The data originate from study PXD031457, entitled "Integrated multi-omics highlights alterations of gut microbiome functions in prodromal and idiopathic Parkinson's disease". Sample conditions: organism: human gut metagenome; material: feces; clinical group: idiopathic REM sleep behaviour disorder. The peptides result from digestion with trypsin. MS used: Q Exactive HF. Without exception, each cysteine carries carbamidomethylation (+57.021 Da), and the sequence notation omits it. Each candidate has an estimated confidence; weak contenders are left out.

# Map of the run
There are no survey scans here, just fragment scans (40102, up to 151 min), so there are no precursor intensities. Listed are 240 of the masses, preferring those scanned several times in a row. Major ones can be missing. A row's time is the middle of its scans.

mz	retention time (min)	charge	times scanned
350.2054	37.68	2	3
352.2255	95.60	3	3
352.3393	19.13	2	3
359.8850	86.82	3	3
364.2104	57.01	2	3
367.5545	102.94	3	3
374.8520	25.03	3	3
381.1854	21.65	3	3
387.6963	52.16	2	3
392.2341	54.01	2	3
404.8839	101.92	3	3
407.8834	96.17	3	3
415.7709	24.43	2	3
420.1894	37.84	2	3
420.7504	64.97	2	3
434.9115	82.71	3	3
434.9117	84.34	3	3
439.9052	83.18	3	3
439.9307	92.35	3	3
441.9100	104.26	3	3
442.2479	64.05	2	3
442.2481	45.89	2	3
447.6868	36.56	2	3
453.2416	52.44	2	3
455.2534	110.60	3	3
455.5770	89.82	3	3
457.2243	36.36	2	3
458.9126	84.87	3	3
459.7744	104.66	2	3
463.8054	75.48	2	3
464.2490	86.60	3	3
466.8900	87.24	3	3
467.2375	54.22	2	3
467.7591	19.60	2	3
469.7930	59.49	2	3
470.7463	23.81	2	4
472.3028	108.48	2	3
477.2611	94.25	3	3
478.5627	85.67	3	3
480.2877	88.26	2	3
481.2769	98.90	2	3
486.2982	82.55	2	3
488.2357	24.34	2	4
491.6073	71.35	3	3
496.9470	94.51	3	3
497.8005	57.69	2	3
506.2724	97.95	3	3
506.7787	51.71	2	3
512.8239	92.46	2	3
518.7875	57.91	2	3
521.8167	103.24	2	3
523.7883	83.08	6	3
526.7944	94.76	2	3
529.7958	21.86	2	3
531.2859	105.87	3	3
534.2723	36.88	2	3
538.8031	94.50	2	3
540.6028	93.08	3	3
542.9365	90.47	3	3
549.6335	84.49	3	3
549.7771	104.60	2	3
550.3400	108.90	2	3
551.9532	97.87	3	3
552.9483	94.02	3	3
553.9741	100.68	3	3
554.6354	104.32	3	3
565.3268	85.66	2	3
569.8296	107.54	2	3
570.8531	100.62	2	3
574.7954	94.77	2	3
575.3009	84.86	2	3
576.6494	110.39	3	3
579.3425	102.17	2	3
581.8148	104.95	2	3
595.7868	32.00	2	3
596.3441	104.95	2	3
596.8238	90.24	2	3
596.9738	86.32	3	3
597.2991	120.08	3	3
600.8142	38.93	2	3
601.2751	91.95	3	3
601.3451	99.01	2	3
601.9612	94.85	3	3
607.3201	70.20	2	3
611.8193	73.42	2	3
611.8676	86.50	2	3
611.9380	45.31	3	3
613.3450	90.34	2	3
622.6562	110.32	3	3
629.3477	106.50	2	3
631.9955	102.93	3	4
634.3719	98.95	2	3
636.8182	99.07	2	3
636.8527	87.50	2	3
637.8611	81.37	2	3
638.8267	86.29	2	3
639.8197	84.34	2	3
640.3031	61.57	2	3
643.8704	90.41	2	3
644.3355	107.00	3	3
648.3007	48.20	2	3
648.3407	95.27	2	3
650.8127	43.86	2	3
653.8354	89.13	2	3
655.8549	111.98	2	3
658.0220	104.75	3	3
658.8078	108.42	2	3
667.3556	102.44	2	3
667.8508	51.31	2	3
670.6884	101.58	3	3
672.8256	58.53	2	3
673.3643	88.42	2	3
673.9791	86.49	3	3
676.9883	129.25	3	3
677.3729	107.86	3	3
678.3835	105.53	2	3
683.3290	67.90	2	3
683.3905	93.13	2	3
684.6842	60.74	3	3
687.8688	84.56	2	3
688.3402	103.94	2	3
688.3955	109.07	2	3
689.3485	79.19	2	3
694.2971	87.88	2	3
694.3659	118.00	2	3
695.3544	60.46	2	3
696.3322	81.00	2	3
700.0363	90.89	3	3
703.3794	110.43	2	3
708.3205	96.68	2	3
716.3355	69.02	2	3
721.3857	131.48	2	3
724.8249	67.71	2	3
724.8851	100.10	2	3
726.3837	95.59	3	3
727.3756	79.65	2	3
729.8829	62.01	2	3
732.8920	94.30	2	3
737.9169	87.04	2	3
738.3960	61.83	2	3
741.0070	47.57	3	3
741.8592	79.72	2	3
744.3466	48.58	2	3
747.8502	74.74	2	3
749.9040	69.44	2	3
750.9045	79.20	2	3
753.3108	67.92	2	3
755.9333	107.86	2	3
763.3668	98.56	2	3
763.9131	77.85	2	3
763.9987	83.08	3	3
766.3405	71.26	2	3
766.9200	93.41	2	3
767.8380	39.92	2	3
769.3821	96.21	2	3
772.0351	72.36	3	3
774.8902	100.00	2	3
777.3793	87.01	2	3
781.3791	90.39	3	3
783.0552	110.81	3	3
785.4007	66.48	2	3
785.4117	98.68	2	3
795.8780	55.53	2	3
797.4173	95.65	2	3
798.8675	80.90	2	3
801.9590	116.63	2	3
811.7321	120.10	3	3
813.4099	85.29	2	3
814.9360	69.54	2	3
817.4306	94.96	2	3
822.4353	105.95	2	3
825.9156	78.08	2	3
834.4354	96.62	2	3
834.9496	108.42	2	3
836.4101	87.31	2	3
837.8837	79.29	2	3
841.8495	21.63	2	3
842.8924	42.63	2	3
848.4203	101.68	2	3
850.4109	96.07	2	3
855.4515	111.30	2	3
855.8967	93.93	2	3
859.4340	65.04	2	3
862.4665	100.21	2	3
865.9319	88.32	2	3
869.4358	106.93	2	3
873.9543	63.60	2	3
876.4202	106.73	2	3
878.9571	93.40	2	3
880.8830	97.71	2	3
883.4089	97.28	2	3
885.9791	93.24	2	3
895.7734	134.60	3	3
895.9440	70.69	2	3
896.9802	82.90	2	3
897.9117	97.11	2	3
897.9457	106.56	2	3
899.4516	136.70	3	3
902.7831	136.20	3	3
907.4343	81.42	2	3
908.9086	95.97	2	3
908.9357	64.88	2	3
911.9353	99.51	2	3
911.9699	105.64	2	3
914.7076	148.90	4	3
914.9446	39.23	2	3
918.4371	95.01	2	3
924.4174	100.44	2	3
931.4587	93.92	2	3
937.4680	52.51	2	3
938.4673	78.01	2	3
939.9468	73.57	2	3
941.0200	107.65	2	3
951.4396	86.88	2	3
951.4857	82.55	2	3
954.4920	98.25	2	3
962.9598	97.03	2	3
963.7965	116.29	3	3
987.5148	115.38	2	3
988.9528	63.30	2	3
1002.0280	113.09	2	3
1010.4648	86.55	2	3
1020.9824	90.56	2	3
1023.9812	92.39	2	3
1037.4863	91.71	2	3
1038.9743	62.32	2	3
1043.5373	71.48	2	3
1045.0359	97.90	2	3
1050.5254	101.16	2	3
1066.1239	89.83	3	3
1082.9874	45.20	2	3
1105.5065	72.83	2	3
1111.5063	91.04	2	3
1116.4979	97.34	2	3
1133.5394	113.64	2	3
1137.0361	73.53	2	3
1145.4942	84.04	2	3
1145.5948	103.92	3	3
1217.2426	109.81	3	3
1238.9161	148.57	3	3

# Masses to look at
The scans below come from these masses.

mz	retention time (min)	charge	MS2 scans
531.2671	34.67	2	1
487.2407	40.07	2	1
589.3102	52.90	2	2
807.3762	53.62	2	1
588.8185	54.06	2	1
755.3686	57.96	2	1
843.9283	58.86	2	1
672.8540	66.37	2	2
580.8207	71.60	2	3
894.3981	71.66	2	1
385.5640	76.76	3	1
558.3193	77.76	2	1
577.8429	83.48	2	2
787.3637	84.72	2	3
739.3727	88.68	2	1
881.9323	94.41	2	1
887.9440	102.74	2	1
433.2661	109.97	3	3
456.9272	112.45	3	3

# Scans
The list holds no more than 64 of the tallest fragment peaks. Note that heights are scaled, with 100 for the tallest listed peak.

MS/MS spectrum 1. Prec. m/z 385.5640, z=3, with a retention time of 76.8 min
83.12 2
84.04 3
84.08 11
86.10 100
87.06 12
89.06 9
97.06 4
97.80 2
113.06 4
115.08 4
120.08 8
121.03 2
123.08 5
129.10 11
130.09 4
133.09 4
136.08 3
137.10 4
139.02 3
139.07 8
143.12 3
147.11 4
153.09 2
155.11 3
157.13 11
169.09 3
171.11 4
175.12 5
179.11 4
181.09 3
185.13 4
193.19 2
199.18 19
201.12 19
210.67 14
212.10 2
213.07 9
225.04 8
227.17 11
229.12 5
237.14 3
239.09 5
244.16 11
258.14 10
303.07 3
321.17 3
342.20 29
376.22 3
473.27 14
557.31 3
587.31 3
Peak annotations: 84.04 = immonium Q-NH3; 84.08 = immonium K-NH3; 86.10 = immonium L/I; 87.06 = immonium N; 129.10 = y1-H2O; 130.09 = y1-NH3; 147.11 = y1; 199.18 = a2; 201.12 = internal-ID-CO; 212.10 = internal-NP; 227.17 = b2; 229.12 = internal-ID; 237.14 = y4²⁺; 258.14 = y2-NH3; 342.20 = b3; 376.22 = y3; 473.27 = y4; 587.31 = y5
Ranking:
1. LIDIINPTQK 99%

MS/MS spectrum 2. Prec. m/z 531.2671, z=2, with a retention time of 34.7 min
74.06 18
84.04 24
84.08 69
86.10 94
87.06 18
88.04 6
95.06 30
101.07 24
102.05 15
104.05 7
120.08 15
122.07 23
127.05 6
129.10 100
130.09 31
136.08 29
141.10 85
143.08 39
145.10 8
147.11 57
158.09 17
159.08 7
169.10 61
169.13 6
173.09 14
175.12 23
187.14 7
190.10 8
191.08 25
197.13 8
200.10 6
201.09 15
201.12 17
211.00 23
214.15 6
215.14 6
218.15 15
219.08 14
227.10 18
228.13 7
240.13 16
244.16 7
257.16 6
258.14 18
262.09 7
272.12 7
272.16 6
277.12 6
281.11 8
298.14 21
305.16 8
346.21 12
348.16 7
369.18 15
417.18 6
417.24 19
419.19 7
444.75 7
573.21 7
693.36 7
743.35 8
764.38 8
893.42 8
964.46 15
Peak annotations: 84.04 = immonium E-H2O; 84.08 = immonium K-NH3; 101.07 = immonium Q; 102.05 = immonium E; 120.08 = immonium F; 129.10 = y1-H2O; 130.09 = y1-NH3; 141.10 = a2; 147.11 = y1; 169.10 = b2; 257.16 = y2-H2O; 258.14 = y2-NH3; 272.12 = internal-AEA; 298.14 = b3; 346.21 = y3; 348.16 = internal-EAF; 369.18 = b4; 417.24 = y4; 419.19 = internal-AEAF; 693.36 = y6; 764.38 = y7; 893.42 = y8; 964.46 = y9
Ranking:
1. PAEAFEAAQK 99%

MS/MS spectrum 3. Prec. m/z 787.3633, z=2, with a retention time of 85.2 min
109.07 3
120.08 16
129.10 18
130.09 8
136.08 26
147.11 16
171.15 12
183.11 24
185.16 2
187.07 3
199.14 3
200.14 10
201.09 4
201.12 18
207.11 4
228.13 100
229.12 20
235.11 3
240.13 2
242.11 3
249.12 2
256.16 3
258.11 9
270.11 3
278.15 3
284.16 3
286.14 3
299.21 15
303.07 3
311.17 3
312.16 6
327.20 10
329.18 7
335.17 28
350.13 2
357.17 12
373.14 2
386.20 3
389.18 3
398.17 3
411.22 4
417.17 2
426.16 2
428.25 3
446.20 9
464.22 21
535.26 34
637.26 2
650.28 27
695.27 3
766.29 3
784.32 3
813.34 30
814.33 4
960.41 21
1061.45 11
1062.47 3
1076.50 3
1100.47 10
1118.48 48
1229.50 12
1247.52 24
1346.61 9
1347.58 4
Peak annotations: 120.08 = immonium F; 129.10 = y1-H2O; 130.09 = y1-NH3; 136.08 = immonium Y; 147.11 = y1; 171.15 = internal-VV-CO; 187.07 = internal-EG; 199.14 = internal-VV; 200.14 = a3; 201.09 = internal-AE; 201.12 = internal-VE-CO; 228.13 = b3; 229.12 = internal-VE; 249.12 = internal-TF; 256.16 = internal-GVV; 258.11 = internal-AEG; 278.15 = y2; 286.14 = internal-VEG; 299.21 = a4; 327.20 = b4; 335.17 = y3; 350.13 = internal-YDA; 398.17 = y7-H2O²⁺; 426.16 = internal-FYD; 446.20 = y4-H2O; 464.22 = y4; 535.26 = y5; 650.28 = y6; 813.34 = y7; 960.41 = y8; 1061.45 = y9; 1100.47 = y10-H2O; 1118.48 = y10; 1229.50 = y11-H2O; 1247.52 = y11; 1346.61 = y12
Ranking:
1. AGVVEGTFYDAEGMK 99%

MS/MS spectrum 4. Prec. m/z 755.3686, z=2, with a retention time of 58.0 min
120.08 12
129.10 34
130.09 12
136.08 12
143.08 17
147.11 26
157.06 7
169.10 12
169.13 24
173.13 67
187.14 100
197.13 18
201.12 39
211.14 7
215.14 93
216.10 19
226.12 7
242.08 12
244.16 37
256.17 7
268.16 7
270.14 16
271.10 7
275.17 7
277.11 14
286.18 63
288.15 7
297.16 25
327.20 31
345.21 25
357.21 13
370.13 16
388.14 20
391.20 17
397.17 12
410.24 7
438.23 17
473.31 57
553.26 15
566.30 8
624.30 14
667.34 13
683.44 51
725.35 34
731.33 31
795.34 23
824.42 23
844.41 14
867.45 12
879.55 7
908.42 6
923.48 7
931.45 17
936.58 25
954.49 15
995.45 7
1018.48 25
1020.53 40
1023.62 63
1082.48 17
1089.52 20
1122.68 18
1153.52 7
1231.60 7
Peak annotations: 129.10 = y1-H2O; 130.09 = y1-NH3; 147.11 = y1; 187.14 = a2; 197.13 = b2-H2O; 215.14 = b2; 244.16 = y2; 256.17 = internal-LAA; 268.16 = b3-H2O; 270.14 = internal-SSL-H2O; 286.18 = b3; 288.15 = internal-SSL; 327.20 = y3-CH4SO; 357.21 = b4; 391.20 = y3; 410.24 = b5-H2O; 795.34 = y7; 908.42 = y8; 931.45 = y9-CH4SO; 995.45 = y9; 1018.48 = y10-CH4SO; 1082.48 = y10; 1089.52 = y11-CH4SO; 1153.52 = y11; 1231.60 = y13-CH4SO
Ranking:
1. TLAAASSLGM[Oxidation]EAM[Oxidation]PK 99%

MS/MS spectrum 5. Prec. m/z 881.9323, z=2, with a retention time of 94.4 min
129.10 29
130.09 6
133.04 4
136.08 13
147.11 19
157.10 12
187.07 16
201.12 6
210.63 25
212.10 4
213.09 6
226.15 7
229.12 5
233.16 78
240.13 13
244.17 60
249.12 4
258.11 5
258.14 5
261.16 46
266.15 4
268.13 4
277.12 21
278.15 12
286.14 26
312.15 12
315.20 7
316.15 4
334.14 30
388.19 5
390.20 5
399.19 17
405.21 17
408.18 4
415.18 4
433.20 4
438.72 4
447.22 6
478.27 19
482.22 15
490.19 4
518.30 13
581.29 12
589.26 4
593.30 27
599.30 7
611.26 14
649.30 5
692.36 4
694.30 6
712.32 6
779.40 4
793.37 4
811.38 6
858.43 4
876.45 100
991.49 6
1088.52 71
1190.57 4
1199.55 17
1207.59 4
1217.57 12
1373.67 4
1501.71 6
Peak annotations: 129.10 = y1-H2O; 130.09 = y1-NH3; 147.11 = y1; 157.10 = internal-GV; 187.07 = internal-EG; 201.12 = internal-TV; 213.09 = internal-PD; 229.12 = internal-VE; 233.16 = a2; 249.12 = internal-FE-CO; 261.16 = b2; 268.13 = internal-EGV-H2O; 277.12 = internal-FE; 278.15 = y2; 286.14 = internal-EGV; 316.15 = internal-VDT; 334.14 = internal-FEG; 390.20 = b3; 399.19 = internal-DPSV; 415.18 = internal-EGVE; 433.20 = internal-FEGV; 438.72 = y8²⁺; 447.22 = b4; 478.27 = y4; 593.30 = y5; 599.30 = internal-PSVDTV; 611.26 = internal-PDPSVD; 692.36 = y6; 779.40 = y7; 858.43 = y8-H2O; 876.45 = y8; 991.49 = y9; 1088.52 = y10; 1199.55 = y11-H2O; 1217.57 = y11; 1373.67 = y13
Ranking:
1. LFEGVEPDPSVDTVMK 99%

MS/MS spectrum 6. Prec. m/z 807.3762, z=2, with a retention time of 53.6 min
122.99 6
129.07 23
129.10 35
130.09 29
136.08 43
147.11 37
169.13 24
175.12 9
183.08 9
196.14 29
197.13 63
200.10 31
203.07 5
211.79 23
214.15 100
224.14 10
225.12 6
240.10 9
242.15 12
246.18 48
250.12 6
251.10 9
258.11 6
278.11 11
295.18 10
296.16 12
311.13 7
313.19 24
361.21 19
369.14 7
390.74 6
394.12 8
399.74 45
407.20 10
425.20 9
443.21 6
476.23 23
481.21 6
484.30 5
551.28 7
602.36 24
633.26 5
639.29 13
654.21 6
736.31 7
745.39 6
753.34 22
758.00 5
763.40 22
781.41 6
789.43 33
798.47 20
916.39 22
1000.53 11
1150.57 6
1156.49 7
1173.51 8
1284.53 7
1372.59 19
Peak annotations: 129.10 = y1-H2O; 130.09 = y1-NH3; 136.08 = immonium Y; 147.11 = y1; 200.10 = internal-AQ; 214.15 = a2; 224.14 = b2-H2O; 225.12 = b2-NH3; 242.15 = b2; 246.18 = y2; 250.12 = internal-YN-CO; 278.11 = internal-YN; 295.18 = b3-H2O; 296.16 = b3-NH3; 313.19 = b3; 361.21 = y3; 394.12 = internal-YDD; 476.23 = y4; 551.28 = b5-H2O; 639.29 = y5; 736.31 = y6-NH3; 753.34 = y6; 916.39 = y7; 1173.51 = y9; 1284.53 = y10-NH3; 1372.59 = y11
Ranking:
1. QIAQQEYNYDDVK 99%

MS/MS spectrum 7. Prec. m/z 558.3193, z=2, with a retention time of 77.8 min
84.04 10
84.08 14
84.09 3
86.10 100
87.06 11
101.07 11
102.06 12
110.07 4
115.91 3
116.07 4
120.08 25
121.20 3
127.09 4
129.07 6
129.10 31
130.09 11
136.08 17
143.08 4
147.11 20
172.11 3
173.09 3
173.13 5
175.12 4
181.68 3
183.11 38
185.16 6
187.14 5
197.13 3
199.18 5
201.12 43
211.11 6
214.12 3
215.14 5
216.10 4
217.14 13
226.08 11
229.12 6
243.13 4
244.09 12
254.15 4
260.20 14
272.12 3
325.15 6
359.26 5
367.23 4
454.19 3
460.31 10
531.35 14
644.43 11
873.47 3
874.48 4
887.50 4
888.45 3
Peak annotations: 84.04 = immonium E-H2O; 84.08 = immonium K-NH3; 86.10 = immonium L/I; 87.06 = immonium N; 102.06 = a1; 129.10 = y1-H2O; 130.09 = y1-NH3; 147.11 = y1; 173.09 = internal-AT; 201.12 = a2; 211.11 = b2-H2O; 214.12 = internal-VN; 215.14 = internal-EL-CO; 216.10 = internal-NE-CO; 226.08 = internal-NE-H2O; 229.12 = b2; 243.13 = internal-EL; 244.09 = internal-NE; 260.20 = y2; 325.15 = b3-H2O; 359.26 = y3; 454.19 = b4-H2O; 460.31 = y4; 531.35 = y5; 644.43 = y6
Ranking:
1. EVNELATVLK 99%

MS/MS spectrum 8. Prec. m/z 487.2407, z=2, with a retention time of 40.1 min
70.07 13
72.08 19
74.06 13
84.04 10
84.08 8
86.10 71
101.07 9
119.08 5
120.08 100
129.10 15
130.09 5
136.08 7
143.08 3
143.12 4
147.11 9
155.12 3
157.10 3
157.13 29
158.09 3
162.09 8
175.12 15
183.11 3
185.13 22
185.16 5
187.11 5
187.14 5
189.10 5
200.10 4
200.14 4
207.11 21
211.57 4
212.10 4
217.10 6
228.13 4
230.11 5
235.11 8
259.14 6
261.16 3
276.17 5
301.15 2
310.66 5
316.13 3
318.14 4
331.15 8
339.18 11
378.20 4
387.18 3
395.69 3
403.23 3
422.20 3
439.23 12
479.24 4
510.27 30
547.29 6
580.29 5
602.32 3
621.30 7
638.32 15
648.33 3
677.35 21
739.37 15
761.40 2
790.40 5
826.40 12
Peak annotations: 74.06 = immonium T; 84.04 = immonium Q-NH3; 101.07 = immonium Q; 120.08 = immonium F; 136.08 = immonium Y; 158.09 = y1-NH3; 175.12 = y1; 200.10 = internal-QA; 207.11 = a2; 212.10 = internal-TQ-H2O; 217.10 = b2-H2O; 230.11 = internal-TQ; 235.11 = b2; 259.14 = y2-NH3; 276.17 = y2; 301.15 = internal-TQA; 310.66 = y5-H2O²⁺; 318.14 = b3-H2O; 422.20 = y3-NH3; 439.23 = y3; 510.27 = y4; 621.30 = y5-NH3; 638.32 = y5; 739.37 = y6; 826.40 = y7
Ranking:
1. FSTQAYTR 99%

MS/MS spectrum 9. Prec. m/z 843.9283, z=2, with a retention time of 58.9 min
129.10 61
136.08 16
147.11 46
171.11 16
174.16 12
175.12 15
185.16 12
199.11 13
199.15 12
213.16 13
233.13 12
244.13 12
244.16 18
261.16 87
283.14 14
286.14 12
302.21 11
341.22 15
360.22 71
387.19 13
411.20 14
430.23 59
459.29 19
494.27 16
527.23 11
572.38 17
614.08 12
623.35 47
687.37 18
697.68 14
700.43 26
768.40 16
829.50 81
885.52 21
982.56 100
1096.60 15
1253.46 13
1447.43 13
Peak annotations: 129.10 = y1-H2O; 147.11 = y1; 185.16 = internal-LV-CO; 199.15 = internal-VV; 213.16 = internal-LV; 244.13 = y2-NH3; 261.16 = y2; 283.14 = internal-PGQ; 286.14 = b3; 341.22 = internal-GALV; 360.22 = y3; 387.19 = b4; 411.20 = internal-PGQGA; 459.29 = y4; 572.38 = y5; 700.43 = y7; 885.52 = y9; 982.56 = y10; 1096.60 = y11
Ranking:
1. GDITGM[Oxidation]NPGQGALVVNK 98%

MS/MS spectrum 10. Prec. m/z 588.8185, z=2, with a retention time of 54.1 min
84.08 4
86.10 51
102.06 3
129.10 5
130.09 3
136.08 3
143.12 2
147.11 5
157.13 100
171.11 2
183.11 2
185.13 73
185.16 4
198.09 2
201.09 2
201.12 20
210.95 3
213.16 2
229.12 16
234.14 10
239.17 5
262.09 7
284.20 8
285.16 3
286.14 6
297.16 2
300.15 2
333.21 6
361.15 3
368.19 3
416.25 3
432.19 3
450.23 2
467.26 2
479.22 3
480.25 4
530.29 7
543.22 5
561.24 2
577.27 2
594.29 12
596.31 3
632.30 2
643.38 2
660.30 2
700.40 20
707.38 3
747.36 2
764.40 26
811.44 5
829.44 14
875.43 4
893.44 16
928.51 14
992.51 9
Peak annotations: 84.08 = immonium K-NH3; 86.10 = immonium L/I; 102.06 = immonium E; 129.10 = y1-H2O; 130.09 = y1-NH3; 143.12 = internal-GI-CO; 147.11 = y1; 157.13 = a2; 171.11 = internal-GI; 185.13 = b2; 185.16 = internal-LV-CO; 201.12 = internal-VE-CO; 213.16 = internal-LV; 229.12 = internal-VE; 234.14 = y2; 262.09 = internal-NM[Oxidation]; 284.20 = b3; 285.16 = internal-GIN; 286.14 = internal-VEG; 300.15 = internal-EGI; 333.21 = y3; 361.15 = internal-NM[Oxidation]V; 416.25 = y4-CH4SO; 432.19 = internal-GINM[Oxidation]; 480.25 = y4; 530.29 = y5-CH4SO; 577.27 = y5-NH3; 594.29 = y5; 643.38 = y6-CH4SO; 700.40 = y7-CH4SO; 707.38 = y6; 764.40 = y7; 829.44 = y8-CH4SO; 875.43 = y8-H2O; 893.44 = y8; 928.51 = y9-CH4SO; 992.51 = y9
Ranking:
1. ALVEGINM[Oxidation]VSK 99%

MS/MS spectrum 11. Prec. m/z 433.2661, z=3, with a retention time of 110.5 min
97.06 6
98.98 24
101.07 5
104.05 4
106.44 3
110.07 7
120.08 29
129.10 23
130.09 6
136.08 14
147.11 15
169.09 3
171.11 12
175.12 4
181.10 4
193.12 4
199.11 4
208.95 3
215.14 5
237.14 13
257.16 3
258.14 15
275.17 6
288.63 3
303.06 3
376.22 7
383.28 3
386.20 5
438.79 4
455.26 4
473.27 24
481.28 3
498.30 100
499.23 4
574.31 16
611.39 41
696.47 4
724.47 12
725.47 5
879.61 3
Peak annotations: 101.07 = immonium Q; 129.10 = y1-H2O; 130.09 = y1-NH3; 147.11 = y1; 171.11 = internal-TP-CO; 181.10 = internal-TP-H2O; 199.11 = internal-TP; 215.14 = internal-LT; 237.14 = y4²⁺; 257.16 = y2-H2O; 258.14 = y2-NH3; 275.17 = y2; 376.22 = y3; 383.28 = b3; 455.26 = y4-H2O; 473.27 = y4; 481.28 = b4-NH3; 498.30 = b4; 574.31 = y5; 611.39 = b5; 696.47 = a6; 724.47 = b6
Ranking:
1. RLIDILTPTQK 99%

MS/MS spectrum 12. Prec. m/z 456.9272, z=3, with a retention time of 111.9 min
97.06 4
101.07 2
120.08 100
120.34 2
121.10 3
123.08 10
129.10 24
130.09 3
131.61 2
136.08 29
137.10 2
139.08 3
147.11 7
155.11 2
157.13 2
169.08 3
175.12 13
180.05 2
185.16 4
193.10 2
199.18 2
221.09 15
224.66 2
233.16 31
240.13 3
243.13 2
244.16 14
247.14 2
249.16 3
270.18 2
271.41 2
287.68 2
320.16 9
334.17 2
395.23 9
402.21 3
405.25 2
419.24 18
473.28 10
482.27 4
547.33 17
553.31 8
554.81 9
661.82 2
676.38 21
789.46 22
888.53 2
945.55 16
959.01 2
Peak annotations: 120.08 = immonium F; 136.08 = immonium Y; 175.12 = y1; 193.10 = internal-YG-CO; 221.09 = internal-YG; 233.16 = a2; 243.13 = internal-LE; 270.18 = internal-GVL; 320.16 = internal-YGV; 334.17 = internal-IYG; 395.23 = y6²⁺; 402.21 = y3-NH3; 419.24 = y3; 473.28 = y8²⁺; 547.33 = y4; 554.81 = y9²⁺; 676.38 = y5; 789.46 = y6; 888.53 = y7; 945.55 = y8
Ranking:
1. FIYGVLEKPFR 99%

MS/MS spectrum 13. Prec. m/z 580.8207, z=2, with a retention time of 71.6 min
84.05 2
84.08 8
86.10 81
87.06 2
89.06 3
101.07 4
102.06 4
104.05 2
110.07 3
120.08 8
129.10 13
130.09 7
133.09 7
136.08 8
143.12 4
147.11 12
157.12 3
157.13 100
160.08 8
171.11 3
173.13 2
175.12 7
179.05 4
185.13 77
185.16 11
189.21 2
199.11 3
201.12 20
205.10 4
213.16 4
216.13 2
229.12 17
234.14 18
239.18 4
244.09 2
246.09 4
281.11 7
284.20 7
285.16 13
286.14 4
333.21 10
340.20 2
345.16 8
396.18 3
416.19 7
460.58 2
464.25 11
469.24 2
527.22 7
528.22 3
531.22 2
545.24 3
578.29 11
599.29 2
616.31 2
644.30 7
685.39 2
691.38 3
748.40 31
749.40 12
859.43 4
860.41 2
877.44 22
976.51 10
Relative to scan 10, this peptide measures about 16.00 Da lighter. The peaks in common include scan 10's b2, b3, y1, y2 and y3. Shifted by that mass: that scan's y4 to 464.25, y5 to 578.29, y6 to 691.38, y7 to 748.40, y8 to 877.44.
Peak annotations: 84.05 = immonium E-H2O; 84.08 = immonium K-NH3; 86.10 = immonium L/I; 87.06 = immonium N; 102.06 = immonium E; 104.05 = immonium M; 129.10 = y1-H2O; 130.09 = y1-NH3; 143.12 = internal-GI-CO; 147.11 = y1; 157.13 = a2; 171.11 = internal-GI; 185.13 = b2; 185.16 = internal-LV-CO; 201.12 = internal-VE-CO; 213.16 = internal-LV; 216.13 = y2-H2O; 229.12 = internal-VE; 234.14 = y2; 246.09 = internal-NM; 284.20 = b3; 285.16 = internal-GIN; 286.14 = internal-VEG; 333.21 = y3; 345.16 = internal-NMV; 416.19 = internal-GINM; 464.25 = y4; 578.29 = y5; 691.38 = y6; 748.40 = y7; 859.43 = y8-H2O; 860.41 = y8-NH3; 877.44 = y8; 976.51 = y9
Ranking:
1. ALVEGINMVSK 99%

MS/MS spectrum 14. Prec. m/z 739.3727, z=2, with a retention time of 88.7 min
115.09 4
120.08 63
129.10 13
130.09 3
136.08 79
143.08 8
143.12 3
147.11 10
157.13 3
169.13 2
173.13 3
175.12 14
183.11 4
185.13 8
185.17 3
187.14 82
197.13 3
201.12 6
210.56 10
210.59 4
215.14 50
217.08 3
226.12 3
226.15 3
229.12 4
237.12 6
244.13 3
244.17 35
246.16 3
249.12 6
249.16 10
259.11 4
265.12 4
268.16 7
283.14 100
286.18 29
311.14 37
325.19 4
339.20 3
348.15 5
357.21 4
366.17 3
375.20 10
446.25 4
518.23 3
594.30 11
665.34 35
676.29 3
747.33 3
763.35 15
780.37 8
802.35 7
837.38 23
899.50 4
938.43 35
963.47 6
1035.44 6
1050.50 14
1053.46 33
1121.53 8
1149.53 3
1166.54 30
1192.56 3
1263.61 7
Against scan 4, the neutral mass is about 31.99 Da lighter. Shared peaks include that scan's b2, b3, b4, y1 and y2. Moved by the same mass: that scan's y7 to 763.35, y9 to 963.47, y10 to 1050.50, y11 to 1121.53.
Peak annotations: 129.10 = y1-H2O; 130.09 = y1-NH3; 147.11 = y1; 187.14 = a2; 197.13 = b2-H2O; 215.14 = b2; 226.15 = y2-H2O; 244.17 = y2; 268.16 = b3-H2O; 286.18 = b3; 339.20 = b4-H2O; 357.21 = b4; 375.20 = y3; 446.25 = y4; 763.35 = y7; 963.47 = y9; 1050.50 = y10; 1121.53 = y11; 1192.56 = y12; 1263.61 = y13
Ranking:
1. TLAAASSLGMEAMPK 99%
Probable second peptide in the scan: FYLDTGDASNFAR/2 at m/z 738.84, with 175.12 = y1; 246.16 = y2; 311.14 = b2; 594.30 = y5; 665.34 = y6; 780.37 = y7; 837.38 = y8; 938.43 = y9; 1053.46 = y10; 1166.54 = y11

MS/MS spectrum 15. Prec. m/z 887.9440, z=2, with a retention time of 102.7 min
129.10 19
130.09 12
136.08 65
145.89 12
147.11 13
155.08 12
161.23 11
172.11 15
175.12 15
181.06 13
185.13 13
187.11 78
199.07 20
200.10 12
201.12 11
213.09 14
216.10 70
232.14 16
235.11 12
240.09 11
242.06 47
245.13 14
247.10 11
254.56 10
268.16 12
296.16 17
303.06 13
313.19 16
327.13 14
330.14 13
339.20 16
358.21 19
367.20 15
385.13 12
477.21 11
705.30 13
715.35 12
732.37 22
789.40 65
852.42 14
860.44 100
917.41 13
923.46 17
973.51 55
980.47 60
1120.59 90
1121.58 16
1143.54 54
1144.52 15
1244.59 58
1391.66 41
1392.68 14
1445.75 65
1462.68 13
Peak annotations: 136.08 = immonium Y; 172.11 = a2; 175.12 = y1; 200.10 = b2; 245.13 = y2-NH3; 296.16 = b3-NH3; 313.19 = b3; 367.20 = b4-NH3; 852.42 = b8; 923.46 = b9; 980.47 = b10; 1143.54 = y11; 1244.59 = y12; 1391.66 = y13; 1462.68 = y14
Ranking:
1. QALAFTYGAGGAYIESR 99%

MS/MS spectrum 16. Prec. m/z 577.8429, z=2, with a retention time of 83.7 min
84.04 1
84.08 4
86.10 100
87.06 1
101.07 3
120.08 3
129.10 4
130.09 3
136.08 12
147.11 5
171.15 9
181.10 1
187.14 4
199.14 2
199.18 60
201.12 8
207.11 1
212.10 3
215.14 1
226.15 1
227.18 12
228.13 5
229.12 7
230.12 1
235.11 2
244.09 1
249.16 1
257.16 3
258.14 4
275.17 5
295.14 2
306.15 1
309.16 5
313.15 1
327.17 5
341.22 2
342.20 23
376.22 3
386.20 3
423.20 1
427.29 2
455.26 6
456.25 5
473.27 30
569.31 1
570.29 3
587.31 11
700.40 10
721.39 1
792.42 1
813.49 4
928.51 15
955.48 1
The same neutral mass as scan 1, in a different charge state, but 7 min later. Shared peaks include that scan's b2, b3, y1, y3, y4 and y5.
Peak annotations: 84.04 = immonium Q-NH3; 84.08 = immonium K-NH3; 86.10 = immonium L/I; 87.06 = immonium N; 101.07 = immonium Q; 129.10 = y1-H2O; 130.09 = y1-NH3; 147.11 = y1; 199.18 = a2; 201.12 = internal-ID-CO; 212.10 = internal-NP; 227.18 = b2; 228.13 = internal-IN; 229.12 = internal-ID; 257.16 = y2-H2O; 258.14 = y2-NH3; 275.17 = y2; 295.14 = internal-NPT-H2O; 309.16 = internal-PTQ-H2O; 313.15 = internal-NPT; 327.17 = internal-PTQ; 341.22 = internal-IIN; 342.20 = b3; 376.22 = y3; 455.26 = y4-H2O; 456.25 = y4-NH3; 473.27 = y4; 569.31 = y5-H2O; 570.29 = y5-NH3; 587.31 = y5; 700.40 = y6; 928.51 = y8
Ranking:
1. LIDIINPTQK 99%

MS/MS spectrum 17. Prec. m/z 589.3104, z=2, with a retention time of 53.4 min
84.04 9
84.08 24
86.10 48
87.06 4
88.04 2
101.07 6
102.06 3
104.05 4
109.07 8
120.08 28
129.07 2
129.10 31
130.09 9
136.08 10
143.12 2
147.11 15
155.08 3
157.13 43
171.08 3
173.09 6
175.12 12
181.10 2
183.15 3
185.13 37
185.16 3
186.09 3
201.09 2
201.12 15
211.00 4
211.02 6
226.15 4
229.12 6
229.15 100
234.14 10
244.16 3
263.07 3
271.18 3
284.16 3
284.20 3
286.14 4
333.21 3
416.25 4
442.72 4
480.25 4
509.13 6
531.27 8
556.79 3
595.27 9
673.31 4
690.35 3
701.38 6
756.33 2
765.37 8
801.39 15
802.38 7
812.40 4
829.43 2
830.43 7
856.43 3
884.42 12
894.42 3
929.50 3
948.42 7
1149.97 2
Against scan 10, the neutral mass is about 0.98 Da heavier. Shared peaks include scan 10's b2, b3, y1, y2, y3 and y4. Shifted by that mass: scan 10's y5 to 595.27, y7 to 765.37, y8 to 894.42.
Peak annotations: 84.04 = immonium E-H2O; 84.08 = immonium K-NH3; 86.10 = immonium L/I; 102.06 = immonium E; 104.05 = immonium M; 129.10 = y1-H2O; 130.09 = y1-NH3; 147.11 = y1; 157.13 = a2; 185.13 = b2; 234.14 = y2; 284.20 = b3; 286.14 = internal-VEG; 333.21 = y3; 416.25 = y4-CH4SO; 480.25 = y4; 531.27 = y5-CH4SO; 595.27 = y5; 690.35 = y6-H2O; 701.38 = y7-CH4SO; 765.37 = y7; 830.43 = y8-CH4SO; 894.42 = y8
Ranking:
1. ALVEGIN[Deamidated]M[Oxidation]VSK 99%

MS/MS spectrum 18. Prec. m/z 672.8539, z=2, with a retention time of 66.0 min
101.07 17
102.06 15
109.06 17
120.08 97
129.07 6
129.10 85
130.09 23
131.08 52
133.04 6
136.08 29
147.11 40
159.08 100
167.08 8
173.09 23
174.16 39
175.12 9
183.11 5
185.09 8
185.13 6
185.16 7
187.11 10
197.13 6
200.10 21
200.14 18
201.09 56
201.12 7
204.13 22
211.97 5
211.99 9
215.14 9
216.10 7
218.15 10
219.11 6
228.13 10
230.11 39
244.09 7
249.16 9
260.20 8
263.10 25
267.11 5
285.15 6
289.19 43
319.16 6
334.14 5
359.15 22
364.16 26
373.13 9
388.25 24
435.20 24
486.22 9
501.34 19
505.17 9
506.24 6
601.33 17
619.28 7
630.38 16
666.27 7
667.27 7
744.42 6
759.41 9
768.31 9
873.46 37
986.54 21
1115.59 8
Peak annotations: 102.06 = immonium E; 129.10 = y1-H2O; 130.09 = y1-NH3; 131.08 = a2; 147.11 = y1; 159.08 = b2; 200.14 = y2-H2O; 201.12 = y2-NH3; 218.15 = y2; 230.11 = b3; 289.19 = y3; 359.15 = b4; 373.13 = internal-NEE; 388.25 = y4; 486.22 = internal-ELNE; 501.34 = y5; 630.38 = y6; 873.46 = y8; 986.54 = y9; 1115.59 = y10
Ranking:
1. SAAELNEELVAAK 99%

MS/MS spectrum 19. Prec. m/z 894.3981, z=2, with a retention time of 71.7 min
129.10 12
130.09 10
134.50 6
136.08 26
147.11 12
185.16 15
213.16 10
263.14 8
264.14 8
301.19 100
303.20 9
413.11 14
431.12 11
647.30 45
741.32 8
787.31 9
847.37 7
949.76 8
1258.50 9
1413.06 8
Peak annotations: no assignments
Ranking: unassigned

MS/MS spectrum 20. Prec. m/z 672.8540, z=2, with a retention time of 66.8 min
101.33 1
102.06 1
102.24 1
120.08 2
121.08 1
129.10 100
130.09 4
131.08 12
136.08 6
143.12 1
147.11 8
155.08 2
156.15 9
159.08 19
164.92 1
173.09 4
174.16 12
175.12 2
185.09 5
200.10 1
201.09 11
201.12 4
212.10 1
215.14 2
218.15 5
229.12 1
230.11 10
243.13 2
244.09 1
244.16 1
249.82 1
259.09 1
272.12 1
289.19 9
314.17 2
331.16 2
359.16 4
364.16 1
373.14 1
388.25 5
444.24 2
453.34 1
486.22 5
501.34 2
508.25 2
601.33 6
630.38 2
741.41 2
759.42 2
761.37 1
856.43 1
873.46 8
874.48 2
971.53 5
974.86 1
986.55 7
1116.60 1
The same precursor as scan 18. Recurring here: that scan's y1, y2, y3, y4, y5, y6, y8 and y9.
Peak annotations: 102.06 = immonium E; 129.10 = y1-H2O; 130.09 = y1-NH3; 131.08 = a2; 147.11 = y1; 159.08 = b2; 201.12 = y2-NH3; 212.10 = b3-H2O; 218.15 = y2; 230.11 = b3; 272.12 = internal-AAE; 289.19 = y3; 314.17 = internal-AEL; 331.16 = a4; 359.16 = b4; 373.14 = internal-NEE; 388.25 = y4; 486.22 = internal-ELNE; 501.34 = y5; 630.38 = y6; 741.41 = y7-H2O; 759.42 = y7; 856.43 = y8-NH3; 873.46 = y8; 986.55 = y9
Ranking:
1. SAAELNEELVAAK 99%

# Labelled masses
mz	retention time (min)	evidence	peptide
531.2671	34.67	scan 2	PAEAFEAAQK
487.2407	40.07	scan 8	FSTQAYTR
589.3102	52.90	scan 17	ALVEGIN[Deamidated]M[Oxidation]VSK
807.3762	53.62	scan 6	QIAQQEYNYDDVK
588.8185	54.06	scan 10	ALVEGINM[Oxidation]VSK
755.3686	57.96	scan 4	TLAAASSLGM[Oxidation]EAM[Oxidation]PK
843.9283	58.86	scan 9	GDITGM[Oxidation]NPGQGALVVNK
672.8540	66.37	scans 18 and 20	SAAELNEELVAAK
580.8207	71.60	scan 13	ALVEGINMVSK
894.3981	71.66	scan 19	unassigned
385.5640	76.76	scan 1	LIDIINPTQK
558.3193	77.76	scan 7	EVNELATVLK
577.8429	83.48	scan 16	LIDIINPTQK
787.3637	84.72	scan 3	AGVVEGTFYDAEGMK
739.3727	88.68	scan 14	TLAAASSLGMEAMPK
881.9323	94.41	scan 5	LFEGVEPDPSVDTVMK
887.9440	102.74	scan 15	QALAFTYGAGGAYIESR
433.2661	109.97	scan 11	RLIDILTPTQK
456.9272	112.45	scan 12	FIYGVLEKPFR